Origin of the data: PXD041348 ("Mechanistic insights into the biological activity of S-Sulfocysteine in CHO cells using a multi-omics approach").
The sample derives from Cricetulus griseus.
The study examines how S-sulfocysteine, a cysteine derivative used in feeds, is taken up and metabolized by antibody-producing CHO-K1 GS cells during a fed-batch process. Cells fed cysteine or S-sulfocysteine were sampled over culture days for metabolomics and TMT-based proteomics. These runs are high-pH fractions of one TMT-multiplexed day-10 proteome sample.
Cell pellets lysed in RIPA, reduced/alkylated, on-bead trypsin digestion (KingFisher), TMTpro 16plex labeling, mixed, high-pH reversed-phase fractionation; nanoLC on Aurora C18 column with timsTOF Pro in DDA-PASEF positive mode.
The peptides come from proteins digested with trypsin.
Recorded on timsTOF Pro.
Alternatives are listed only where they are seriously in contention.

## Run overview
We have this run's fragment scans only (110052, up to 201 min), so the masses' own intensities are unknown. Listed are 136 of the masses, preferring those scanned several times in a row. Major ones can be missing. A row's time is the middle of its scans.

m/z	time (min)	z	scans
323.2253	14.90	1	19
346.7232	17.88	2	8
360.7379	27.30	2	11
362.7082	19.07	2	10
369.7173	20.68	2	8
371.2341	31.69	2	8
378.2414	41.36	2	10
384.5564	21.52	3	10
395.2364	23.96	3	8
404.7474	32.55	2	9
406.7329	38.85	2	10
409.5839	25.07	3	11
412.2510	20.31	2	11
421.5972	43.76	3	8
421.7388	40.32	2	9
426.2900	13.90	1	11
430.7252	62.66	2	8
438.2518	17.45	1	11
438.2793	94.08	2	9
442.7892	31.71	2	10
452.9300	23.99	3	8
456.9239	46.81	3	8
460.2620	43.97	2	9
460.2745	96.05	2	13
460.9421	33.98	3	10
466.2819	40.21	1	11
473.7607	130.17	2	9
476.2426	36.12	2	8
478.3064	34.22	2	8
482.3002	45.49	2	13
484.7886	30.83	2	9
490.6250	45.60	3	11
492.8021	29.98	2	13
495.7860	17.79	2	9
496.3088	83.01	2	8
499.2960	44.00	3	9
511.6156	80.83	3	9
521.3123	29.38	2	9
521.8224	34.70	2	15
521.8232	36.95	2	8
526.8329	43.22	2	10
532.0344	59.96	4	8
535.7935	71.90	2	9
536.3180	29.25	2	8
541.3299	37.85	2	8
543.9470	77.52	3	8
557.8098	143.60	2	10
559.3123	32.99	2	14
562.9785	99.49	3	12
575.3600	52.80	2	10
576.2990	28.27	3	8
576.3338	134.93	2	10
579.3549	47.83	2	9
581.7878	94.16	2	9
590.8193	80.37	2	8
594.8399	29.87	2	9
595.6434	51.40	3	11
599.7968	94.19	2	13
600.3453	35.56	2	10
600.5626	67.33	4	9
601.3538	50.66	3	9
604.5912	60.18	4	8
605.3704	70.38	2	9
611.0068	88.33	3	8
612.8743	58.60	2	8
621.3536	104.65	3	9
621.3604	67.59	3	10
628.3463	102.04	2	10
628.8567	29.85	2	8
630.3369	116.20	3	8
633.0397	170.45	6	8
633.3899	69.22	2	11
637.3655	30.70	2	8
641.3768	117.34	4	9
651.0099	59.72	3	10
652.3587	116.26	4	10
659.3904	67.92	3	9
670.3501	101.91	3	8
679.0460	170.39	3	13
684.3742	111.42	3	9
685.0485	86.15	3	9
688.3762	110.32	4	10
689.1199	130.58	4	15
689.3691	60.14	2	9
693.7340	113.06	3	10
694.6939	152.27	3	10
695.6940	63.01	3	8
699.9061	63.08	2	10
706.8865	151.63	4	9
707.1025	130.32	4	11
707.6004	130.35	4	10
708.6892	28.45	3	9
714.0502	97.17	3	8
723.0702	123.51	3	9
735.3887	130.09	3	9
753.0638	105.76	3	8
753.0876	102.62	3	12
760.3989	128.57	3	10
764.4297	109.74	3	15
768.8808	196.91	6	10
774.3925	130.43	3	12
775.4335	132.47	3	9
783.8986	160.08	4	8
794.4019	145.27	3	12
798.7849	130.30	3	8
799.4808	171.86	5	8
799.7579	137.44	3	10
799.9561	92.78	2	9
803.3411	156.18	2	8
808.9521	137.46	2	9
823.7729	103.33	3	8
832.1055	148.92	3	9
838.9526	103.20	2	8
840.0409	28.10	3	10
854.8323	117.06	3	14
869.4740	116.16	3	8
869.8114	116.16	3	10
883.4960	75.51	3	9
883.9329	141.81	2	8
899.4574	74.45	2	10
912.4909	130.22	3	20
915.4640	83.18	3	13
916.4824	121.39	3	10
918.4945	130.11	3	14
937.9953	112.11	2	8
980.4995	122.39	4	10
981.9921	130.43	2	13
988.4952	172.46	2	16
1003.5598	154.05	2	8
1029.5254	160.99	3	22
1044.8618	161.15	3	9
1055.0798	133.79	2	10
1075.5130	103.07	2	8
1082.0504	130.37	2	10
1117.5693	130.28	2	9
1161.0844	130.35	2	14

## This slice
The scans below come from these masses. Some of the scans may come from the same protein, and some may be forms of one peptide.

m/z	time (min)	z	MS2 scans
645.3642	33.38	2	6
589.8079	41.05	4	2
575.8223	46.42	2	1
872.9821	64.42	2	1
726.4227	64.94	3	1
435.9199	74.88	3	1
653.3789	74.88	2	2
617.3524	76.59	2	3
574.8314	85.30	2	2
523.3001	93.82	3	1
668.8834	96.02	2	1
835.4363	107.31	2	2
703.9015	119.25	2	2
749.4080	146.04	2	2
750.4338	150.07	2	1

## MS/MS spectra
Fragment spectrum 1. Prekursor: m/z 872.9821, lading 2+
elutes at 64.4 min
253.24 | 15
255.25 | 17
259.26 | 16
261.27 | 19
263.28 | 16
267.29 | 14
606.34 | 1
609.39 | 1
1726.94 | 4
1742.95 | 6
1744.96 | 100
Peptide: [TMTpro]-TAESSAVADTGK[TMTpro], 60%
From: NADH dehydrogenase [ubiquinone] 1 alpha subcomplex subunit 7 (Ndufa7, G3I5R3), if the peptide is right
Annotated peaks:
* 606.34 = b3
* 609.39 = y3
* 1744.96 = prec

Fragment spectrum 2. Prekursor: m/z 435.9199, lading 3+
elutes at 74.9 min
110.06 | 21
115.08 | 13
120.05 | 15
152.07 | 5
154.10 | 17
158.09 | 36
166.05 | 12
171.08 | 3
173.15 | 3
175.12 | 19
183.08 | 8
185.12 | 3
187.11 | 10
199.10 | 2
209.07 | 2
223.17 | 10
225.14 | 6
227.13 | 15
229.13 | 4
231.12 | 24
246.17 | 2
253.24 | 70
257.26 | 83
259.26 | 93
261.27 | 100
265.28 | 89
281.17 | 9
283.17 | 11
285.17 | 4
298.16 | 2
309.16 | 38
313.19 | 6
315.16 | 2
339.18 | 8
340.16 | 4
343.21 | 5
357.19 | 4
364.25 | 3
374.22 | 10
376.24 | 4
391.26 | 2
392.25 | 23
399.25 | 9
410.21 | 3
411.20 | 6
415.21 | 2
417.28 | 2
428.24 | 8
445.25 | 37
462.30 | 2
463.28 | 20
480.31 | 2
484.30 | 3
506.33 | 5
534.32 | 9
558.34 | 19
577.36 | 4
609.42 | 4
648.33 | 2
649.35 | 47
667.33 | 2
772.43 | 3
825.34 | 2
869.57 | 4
Peptide: [TMTpro]-SAADVIAQAR, 99%
From: Dihydropyrimidinase-related protein 2 (Dpysl2, A0A9J7HDF5)
Annotated peaks:
* 158.09 = y1-NH3
* 175.12 = y1
* 229.13 = y2-NH3
* 357.19 = y3-NH3
* 364.25 = a1
* 374.22 = y3
* 392.25 = b1
* 445.25 = y4
* 463.28 = b2
* 506.33 = a3
* 534.32 = b3
* 558.34 = y5
* 649.35 = b4
* 772.43 = y7

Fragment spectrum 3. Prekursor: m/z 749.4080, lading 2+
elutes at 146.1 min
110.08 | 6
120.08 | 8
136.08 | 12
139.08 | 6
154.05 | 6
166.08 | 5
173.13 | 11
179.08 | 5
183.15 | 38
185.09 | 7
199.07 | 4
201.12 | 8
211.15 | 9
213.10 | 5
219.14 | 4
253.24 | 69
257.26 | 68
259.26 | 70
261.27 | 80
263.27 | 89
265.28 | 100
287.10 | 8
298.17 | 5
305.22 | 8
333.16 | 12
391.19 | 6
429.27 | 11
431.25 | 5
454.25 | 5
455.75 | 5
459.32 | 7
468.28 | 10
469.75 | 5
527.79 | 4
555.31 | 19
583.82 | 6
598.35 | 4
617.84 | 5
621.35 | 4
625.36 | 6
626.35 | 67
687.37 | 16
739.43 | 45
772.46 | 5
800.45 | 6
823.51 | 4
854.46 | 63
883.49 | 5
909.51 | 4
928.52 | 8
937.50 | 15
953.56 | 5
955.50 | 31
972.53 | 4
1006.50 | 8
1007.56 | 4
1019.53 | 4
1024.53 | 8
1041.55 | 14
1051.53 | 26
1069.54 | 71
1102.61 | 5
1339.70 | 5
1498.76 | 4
Peptide: [TMTpro]-YSALDTNPLSL, 99%
From: Ethanolaminephosphotransferase 1 (Selenoi, A0A9J7HWM3)
Annotated peaks:
* 136.08 = imm. Y
* 201.12 = y2-H2O
* 298.17 = internal-PLS
* 429.27 = y4
* 468.28 = b1
* 555.31 = b2
* 598.35 = a3
* 626.35 = b3
* 739.43 = b4
* 854.46 = b5
* 937.50 = b6-H2O
* 955.50 = b6
* 1041.55 = a7
* 1051.53 = b7-H2O
* 1069.54 = b7

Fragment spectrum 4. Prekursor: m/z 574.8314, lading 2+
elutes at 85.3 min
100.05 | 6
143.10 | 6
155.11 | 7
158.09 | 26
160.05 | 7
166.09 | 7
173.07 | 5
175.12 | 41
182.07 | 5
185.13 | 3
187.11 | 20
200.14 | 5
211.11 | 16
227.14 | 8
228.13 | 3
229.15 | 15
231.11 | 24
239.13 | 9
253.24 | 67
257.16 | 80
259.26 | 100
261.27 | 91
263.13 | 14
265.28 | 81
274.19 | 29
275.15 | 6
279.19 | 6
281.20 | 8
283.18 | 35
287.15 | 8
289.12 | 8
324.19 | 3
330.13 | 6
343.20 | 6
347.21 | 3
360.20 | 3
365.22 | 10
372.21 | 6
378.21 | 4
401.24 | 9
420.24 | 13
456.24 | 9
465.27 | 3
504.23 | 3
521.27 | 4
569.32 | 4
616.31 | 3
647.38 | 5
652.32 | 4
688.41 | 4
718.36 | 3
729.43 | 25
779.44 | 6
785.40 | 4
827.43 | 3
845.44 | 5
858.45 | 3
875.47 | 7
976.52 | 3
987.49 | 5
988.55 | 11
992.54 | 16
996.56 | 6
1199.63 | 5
Peptide: [TMTpro]-DLNIDVR, 30%
From: WD repeat-containing protein 81 (Wdr81, A0A9J7GD94), if the peptide is right
Annotated peaks:
* 158.09 = y1-NH3
* 175.12 = y1
* 257.16 = y2-NH3
* 274.19 = y2
* 365.22 = y6^2+
* 420.24 = b1
* 647.38 = b3
* 729.43 = y6
* 858.45 = b5-NH3
* 875.47 = b5

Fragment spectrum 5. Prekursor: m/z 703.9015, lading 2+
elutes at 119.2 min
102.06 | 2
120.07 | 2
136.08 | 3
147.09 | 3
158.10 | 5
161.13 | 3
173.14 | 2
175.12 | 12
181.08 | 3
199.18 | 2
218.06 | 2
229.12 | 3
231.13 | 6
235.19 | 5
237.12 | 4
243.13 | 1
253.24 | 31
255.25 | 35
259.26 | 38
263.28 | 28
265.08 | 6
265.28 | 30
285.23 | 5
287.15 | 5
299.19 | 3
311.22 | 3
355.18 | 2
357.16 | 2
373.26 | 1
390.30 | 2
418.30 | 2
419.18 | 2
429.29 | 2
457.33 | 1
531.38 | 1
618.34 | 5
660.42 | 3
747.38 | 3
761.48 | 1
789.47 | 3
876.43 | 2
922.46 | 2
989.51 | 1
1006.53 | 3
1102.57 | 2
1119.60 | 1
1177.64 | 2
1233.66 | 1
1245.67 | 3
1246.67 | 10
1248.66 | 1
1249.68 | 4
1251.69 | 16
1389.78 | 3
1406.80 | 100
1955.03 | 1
Peptide: [TMTpro]-LLEEC[Carbamidomethyl]GLLR, 90%
From: Catechol O-methyltransferase (Comt, G3HEP7)
Annotated peaks:
* 102.06 = imm. E
* 175.12 = y1
* 390.30 = a1
* 418.30 = b1
* 531.38 = b2
* 618.34 = y5
* 660.42 = b3
* 747.38 = y6
* 761.48 = a4
* 789.47 = b4
* 876.43 = y7
* 989.51 = y8
* 1006.53 = b6
* 1119.60 = b7
* 1406.80 = prec

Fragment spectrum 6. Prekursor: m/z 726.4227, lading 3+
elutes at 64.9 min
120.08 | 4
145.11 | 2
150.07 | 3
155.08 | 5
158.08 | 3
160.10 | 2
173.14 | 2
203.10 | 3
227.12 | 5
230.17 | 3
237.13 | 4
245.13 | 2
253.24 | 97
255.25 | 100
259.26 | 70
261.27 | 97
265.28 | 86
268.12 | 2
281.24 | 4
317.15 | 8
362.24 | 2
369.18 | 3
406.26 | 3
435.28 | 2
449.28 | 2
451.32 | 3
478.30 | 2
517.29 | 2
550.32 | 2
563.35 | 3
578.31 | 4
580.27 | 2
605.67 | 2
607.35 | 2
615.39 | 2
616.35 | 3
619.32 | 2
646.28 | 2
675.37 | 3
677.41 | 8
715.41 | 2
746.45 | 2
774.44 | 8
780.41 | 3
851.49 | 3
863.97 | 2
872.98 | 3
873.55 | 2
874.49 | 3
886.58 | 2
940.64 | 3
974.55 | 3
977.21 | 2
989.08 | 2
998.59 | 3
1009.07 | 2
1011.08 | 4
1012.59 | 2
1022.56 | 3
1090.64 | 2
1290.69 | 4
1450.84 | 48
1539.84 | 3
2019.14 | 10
Peptide: [TMTpro]-TAESSAVADTGK[TMTpro]K[TMTpro], 90%
From: NADH dehydrogenase [ubiquinone] 1 alpha subcomplex subunit 7 (Ndufa7, G3I5R3)
Annotated peaks:
* 406.26 = b1
* 451.32 = y1
* 675.37 = b4-H2O
* 780.41 = b5
* 863.97 = b12^2+
* 940.64 = y3

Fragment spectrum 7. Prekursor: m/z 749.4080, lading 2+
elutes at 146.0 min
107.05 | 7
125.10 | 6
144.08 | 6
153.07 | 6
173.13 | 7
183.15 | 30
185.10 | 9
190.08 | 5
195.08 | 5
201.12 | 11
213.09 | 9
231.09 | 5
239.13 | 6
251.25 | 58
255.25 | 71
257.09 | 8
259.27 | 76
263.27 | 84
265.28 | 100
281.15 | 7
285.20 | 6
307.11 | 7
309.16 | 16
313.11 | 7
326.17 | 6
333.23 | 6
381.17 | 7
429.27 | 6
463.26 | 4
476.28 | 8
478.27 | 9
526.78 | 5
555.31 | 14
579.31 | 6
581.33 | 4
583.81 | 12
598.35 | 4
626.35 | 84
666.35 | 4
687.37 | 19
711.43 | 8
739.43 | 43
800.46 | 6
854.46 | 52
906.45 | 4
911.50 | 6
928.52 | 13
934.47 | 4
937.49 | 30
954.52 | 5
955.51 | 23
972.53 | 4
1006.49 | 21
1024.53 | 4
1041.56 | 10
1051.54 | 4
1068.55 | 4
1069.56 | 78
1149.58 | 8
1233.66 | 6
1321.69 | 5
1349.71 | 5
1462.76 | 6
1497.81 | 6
The same precursor as scan 3 and at about the same time. The peaks in common include that scan's b2, b3, b4, b5, b6, b7 and y4.
Peptide: [TMTpro]-YSALDTNPLSL, 99%
From: Ethanolaminephosphotransferase 1 (Selenoi, A0A9J7HWM3)
Annotated peaks:
* 429.27 = y4
* 555.31 = b2
* 598.35 = a3
* 626.35 = b3
* 711.43 = a4
* 739.43 = b4
* 854.46 = b5
* 937.49 = b6-H2O
* 955.51 = b6
* 1041.56 = a7
* 1051.54 = b7-H2O
* 1069.56 = b7
* 1149.58 = b8-NH3
* 1349.71 = b10-NH3
* 1497.81 = prec

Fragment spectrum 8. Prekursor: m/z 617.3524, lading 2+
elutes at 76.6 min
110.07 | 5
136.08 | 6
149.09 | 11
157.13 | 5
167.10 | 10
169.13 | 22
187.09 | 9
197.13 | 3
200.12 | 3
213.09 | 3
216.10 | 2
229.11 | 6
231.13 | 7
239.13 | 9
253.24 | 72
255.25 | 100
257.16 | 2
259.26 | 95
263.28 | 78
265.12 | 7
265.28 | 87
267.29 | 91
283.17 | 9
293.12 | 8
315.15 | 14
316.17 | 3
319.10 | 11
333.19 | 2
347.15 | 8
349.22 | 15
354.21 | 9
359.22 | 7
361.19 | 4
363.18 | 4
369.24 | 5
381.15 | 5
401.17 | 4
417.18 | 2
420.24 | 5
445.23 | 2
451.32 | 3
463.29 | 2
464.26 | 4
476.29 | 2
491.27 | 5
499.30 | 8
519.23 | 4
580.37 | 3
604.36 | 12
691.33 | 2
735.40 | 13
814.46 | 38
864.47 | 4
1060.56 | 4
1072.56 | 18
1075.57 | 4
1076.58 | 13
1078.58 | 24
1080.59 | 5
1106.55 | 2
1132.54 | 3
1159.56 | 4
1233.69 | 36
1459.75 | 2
Peptide: [TMTpro]-DALMQPVR, 90%
From: vesicle-fusing ATPase (Vps4b, A0A8C2MFM1)
Annotated peaks:
* 257.16 = y2-NH3
* 354.21 = y3-NH3
* 420.24 = b1
* 463.29 = a2
* 491.27 = b2
* 499.30 = y4
* 604.36 = b3
* 735.40 = b4
* 814.46 = y7
* 1233.69 = prec

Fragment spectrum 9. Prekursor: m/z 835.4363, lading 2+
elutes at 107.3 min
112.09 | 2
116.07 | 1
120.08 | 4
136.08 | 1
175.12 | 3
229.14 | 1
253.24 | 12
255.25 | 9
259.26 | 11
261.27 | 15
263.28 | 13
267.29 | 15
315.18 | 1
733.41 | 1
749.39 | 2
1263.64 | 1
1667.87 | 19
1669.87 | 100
Peptide: [TMTpro]-SLTEADFQELGR, 60%
From: vesicle-fusing ATPase (Vps4b, A0A8C2MFM1), if the peptide is right
Annotated peaks:
* 120.08 = imm. F
* 175.12 = y1
* 749.39 = y6
* 1669.87 = prec

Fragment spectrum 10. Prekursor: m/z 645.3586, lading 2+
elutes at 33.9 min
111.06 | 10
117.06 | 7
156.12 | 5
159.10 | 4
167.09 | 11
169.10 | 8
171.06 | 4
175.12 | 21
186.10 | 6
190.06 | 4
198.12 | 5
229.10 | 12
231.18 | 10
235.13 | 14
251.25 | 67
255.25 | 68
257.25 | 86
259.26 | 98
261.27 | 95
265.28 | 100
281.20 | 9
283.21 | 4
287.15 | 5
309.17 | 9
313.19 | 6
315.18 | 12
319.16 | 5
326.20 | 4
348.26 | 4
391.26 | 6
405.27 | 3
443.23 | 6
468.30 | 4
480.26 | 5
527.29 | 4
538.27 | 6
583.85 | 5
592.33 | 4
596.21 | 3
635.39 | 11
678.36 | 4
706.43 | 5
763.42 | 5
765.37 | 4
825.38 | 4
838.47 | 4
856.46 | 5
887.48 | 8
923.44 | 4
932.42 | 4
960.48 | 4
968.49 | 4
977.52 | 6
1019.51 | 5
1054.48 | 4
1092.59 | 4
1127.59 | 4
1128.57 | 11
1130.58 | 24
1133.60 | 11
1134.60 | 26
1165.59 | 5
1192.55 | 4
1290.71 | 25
Peptide: [TMTpro]-SSGVQPSPAR, 60%
From: Disabled 2 interacting protein (Dab2ip, A0A8C2M6P5), if the peptide is right
Annotated peaks:
* 175.12 = y1
* 527.29 = y5
* 763.42 = b5

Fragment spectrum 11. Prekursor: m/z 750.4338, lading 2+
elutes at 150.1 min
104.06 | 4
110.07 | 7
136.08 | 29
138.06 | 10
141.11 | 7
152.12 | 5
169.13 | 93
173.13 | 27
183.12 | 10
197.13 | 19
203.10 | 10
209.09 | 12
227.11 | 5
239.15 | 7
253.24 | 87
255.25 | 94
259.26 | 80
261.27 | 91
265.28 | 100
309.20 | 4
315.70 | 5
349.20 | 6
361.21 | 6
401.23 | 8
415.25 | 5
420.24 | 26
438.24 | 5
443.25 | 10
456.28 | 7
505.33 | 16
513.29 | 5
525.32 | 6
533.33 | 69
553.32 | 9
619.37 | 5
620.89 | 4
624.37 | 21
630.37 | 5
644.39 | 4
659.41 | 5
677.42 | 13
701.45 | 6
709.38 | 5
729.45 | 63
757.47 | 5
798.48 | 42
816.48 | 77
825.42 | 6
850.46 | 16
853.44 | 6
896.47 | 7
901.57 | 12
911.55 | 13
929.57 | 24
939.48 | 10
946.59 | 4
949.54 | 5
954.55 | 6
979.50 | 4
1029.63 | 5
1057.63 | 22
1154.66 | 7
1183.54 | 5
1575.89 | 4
Peptide: [TMTpro]-DIPVSLQPVLD, 99%
From: WD repeat-containing protein 81 (Wdr81, A0A9J7GD94)
Annotated peaks:
* 420.24 = b1
* 443.25 = y4
* 505.33 = a2
* 533.33 = b2
* 630.37 = b3
* 701.45 = a4
* 729.45 = b4
* 798.48 = b5-H2O
* 816.48 = b5
* 901.57 = a6
* 911.55 = b6-H2O
* 929.57 = b6
* 949.54 = y9-H2O
* 1029.63 = a7
* 1057.63 = b7
* 1154.66 = b8

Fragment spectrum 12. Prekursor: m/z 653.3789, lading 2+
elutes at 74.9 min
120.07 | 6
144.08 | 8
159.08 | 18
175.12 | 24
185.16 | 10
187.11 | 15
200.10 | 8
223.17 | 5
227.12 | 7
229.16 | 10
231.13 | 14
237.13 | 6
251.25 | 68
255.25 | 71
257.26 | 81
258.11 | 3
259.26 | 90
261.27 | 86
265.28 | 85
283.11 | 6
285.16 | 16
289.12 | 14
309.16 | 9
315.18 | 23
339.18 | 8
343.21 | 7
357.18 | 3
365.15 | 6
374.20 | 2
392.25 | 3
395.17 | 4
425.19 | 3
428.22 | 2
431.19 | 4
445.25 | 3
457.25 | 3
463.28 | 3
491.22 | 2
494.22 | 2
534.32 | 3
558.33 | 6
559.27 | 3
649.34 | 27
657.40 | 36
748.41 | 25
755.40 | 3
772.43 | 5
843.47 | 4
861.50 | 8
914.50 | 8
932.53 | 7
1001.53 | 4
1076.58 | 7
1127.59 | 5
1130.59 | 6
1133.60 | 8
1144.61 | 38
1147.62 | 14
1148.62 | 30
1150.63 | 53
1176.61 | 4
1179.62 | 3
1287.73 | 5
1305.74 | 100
The same neutral mass as scan 2, at another charge and at about the same time. Recurring here: that scan's b1, b2, b3, b4, y1, y4, y5 and y7.
Peptide: [TMTpro]-SAADVIAQAR, 90%
From: Dihydropyrimidinase-related protein 2 (Dpysl2, A0A9J7HDF5)
Annotated peaks:
* 175.12 = y1
* 392.25 = b1
* 428.22 = y4-NH3
* 445.25 = y4
* 463.28 = b2
* 534.32 = b3
* 558.33 = y5
* 649.34 = b4
* 657.40 = y6
* 748.41 = b5
* 755.40 = y7-NH3
* 772.43 = y7
* 843.47 = y8
* 861.50 = b6
* 914.50 = y9
* 932.53 = b7
* 1305.74 = prec

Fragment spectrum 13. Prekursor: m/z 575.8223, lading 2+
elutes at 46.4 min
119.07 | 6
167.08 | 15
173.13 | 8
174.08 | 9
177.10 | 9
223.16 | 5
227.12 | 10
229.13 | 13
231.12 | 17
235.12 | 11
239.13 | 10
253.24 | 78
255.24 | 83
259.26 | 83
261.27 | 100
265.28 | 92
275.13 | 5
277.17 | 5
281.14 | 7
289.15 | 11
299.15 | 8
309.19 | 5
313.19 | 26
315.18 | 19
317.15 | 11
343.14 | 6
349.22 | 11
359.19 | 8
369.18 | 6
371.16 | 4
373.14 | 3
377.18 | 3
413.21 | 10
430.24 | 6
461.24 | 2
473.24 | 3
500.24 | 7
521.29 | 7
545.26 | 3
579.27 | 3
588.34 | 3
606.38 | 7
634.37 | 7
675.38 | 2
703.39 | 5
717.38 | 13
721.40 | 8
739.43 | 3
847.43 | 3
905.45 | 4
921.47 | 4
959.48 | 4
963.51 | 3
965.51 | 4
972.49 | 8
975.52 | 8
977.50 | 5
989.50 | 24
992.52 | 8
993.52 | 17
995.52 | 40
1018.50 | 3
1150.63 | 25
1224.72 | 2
Peptide: [TMTpro]-ESISPSAR, 35% / [TMTpro]-ESLSPSAR, 20%
From: WD repeat-containing protein 81 (Wdr81, A0A9J7GD94), if the peptide is right
Annotated peaks (first sequence):
* 229.13 = y2-NH3
* 315.18 = y3-H2O
* 413.21 = y4-NH3
* 430.24 = y4
* 500.24 = y5-NH3
* 521.29 = b2
* 606.38 = a3
* 634.37 = b3
* 703.39 = b4-H2O
* 717.38 = y7
* 721.40 = b4
* 1150.63 = prec

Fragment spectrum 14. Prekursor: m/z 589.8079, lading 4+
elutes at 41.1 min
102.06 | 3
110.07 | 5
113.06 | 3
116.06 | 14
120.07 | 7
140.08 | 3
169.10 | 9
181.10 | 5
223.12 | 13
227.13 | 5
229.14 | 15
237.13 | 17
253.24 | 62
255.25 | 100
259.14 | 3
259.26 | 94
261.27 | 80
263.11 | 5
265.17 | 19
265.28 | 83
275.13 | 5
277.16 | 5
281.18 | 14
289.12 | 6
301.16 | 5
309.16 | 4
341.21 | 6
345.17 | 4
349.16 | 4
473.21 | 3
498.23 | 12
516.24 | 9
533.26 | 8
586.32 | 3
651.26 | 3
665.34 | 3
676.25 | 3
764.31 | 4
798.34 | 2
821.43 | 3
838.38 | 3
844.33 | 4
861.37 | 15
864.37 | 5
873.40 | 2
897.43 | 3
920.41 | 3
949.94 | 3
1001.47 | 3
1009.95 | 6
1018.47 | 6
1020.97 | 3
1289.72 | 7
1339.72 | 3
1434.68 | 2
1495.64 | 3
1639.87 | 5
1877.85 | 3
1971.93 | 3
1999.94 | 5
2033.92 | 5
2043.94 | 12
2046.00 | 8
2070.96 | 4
Peptide: [TMTpro]-SEK[TMTpro]EEAGRPAC[Carbamidomethyl]PTC[Carbamidomethyl]R, 65%
From: WD repeat-containing protein 81 (Wdr81, A0A9J7GD94), if the peptide is right
Annotated peaks:
* 102.06 = imm. E
* 533.26 = y4
* 676.25 = y5-NH3
* 764.31 = y6
* 844.33 = y7-NH3
* 861.37 = y7
* 1339.72 = b7

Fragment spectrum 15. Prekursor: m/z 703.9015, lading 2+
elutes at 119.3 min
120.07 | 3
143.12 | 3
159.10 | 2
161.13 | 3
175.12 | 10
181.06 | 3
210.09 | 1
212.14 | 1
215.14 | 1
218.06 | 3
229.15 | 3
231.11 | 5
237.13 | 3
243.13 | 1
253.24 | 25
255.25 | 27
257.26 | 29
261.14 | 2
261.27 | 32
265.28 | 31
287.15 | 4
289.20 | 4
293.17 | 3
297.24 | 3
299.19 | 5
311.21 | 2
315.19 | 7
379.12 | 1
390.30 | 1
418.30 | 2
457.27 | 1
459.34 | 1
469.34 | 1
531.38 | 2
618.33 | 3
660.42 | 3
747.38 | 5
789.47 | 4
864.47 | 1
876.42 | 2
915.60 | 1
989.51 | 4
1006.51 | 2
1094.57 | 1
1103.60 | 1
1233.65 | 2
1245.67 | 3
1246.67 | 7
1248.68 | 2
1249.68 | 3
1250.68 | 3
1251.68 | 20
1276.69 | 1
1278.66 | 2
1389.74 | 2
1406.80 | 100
The same precursor as scan 5 and at about the same time. Recurring here: that scan's b3, b4, b6, y1, y5, y6, y7 and y8.
Peptide: [TMTpro]-LLEEC[Carbamidomethyl]GLLR, 90%
From: Catechol O-methyltransferase (Comt, G3HEP7)
Annotated peaks:
* 175.12 = y1
* 390.30 = a1
* 418.30 = b1
* 531.38 = b2
* 618.33 = y5
* 660.42 = b3
* 747.38 = y6
* 789.47 = b4
* 876.42 = y7
* 989.51 = y8
* 1006.51 = b6
* 1406.80 = prec

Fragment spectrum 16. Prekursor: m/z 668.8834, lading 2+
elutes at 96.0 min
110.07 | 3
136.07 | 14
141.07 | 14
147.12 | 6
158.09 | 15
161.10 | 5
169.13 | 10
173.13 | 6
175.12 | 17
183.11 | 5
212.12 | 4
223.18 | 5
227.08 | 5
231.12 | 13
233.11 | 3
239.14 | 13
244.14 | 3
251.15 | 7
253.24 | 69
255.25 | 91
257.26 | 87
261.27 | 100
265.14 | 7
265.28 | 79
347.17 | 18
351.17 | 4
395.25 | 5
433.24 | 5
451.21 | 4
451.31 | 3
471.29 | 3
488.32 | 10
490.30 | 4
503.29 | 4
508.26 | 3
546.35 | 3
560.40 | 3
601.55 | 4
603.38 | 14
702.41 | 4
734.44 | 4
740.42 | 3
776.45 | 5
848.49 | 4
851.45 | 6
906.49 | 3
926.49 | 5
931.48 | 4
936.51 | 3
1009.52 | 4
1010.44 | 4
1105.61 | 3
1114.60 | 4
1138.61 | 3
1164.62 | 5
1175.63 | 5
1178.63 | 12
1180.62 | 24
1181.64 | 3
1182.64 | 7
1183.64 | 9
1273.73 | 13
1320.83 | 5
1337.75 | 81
Peptide: [TMTpro]-GQIMDTVIR, 90%
From: Catechol O-methyltransferase (Comt, G3HEP7)
Annotated peaks:
* 158.09 = y1-NH3
* 471.29 = y4-NH3
* 488.32 = y4
* 490.30 = b2
* 603.38 = b3

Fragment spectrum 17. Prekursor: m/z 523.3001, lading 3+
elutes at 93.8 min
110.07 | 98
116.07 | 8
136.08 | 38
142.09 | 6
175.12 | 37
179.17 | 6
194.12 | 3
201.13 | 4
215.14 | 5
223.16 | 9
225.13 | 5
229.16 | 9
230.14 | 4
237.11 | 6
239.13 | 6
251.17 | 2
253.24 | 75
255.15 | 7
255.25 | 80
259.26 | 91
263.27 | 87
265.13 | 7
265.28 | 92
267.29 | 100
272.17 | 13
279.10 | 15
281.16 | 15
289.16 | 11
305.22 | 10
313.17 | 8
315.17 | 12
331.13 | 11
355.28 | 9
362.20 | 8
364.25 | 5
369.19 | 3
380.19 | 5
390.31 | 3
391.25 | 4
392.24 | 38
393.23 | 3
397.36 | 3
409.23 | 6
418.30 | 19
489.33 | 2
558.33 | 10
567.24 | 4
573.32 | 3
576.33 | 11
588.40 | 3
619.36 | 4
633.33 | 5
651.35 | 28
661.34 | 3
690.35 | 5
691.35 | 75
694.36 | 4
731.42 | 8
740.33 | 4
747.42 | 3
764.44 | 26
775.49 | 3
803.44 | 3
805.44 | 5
Peptide: [TMTpro]-SPSDILEIHPR, 99%
From: Ethanolaminephosphotransferase 1 (Selenoi, A0A9J7HWM3)
Annotated peaks:
* 110.07 = imm. H
* 175.12 = y1
* 255.15 = y2-NH3
* 272.17 = y2
* 364.25 = a1
* 380.19 = internal-EIH
* 392.24 = b1
* 409.23 = y3
* 558.33 = b3-H2O
* 576.33 = b3
* 651.35 = y5
* 691.35 = b4
* 747.42 = y6-NH3
* 764.44 = y6

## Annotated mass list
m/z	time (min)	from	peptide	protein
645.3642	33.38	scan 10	[TMTpro]-SSGVQPSPAR (uncertain)	Dab2ip, if the peptide is right
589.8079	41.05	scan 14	[TMTpro]-SEK[TMTpro]EEAGRPAC[Carbamidomethyl]PTC[Carbamidomethyl]R (uncertain)	Wdr81, if the peptide is right
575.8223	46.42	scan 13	[TMTpro]-ESISPSAR (only a guess)	Wdr81, if the peptide is right
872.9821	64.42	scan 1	[TMTpro]-TAESSAVADTGK[TMTpro] (uncertain)	Ndufa7, if the peptide is right
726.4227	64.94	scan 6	[TMTpro]-TAESSAVADTGK[TMTpro]K[TMTpro]	Ndufa7
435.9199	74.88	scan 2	[TMTpro]-SAADVIAQAR	Dpysl2
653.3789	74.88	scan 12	[TMTpro]-SAADVIAQAR	Dpysl2
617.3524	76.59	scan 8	[TMTpro]-DALMQPVR	Vps4b
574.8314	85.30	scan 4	[TMTpro]-DLNIDVR (only a guess)	Wdr81, if the peptide is right
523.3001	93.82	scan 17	[TMTpro]-SPSDILEIHPR	Selenoi
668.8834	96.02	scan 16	[TMTpro]-GQIMDTVIR	Comt
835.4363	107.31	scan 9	[TMTpro]-SLTEADFQELGR (uncertain)	Vps4b, if the peptide is right
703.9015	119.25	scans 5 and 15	[TMTpro]-LLEEC[Carbamidomethyl]GLLR	Comt
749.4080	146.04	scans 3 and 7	[TMTpro]-YSALDTNPLSL	Selenoi
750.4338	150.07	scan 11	[TMTpro]-DIPVSLQPVLD	Wdr81

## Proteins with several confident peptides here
- Scans 3, 7 and 17: 2 peptides of Ethanolaminephosphotransferase 1 (Selenoi, A0A9J7HWM3). These scans cover residues 20-30 and 280-290 of its 398 residues.
- Scans 5, 15 and 16: 2 peptides of Catechol O-methyltransferase (Comt, G3HEP7). These scans cover residues 91-99 and 197-205 of its 265 residues.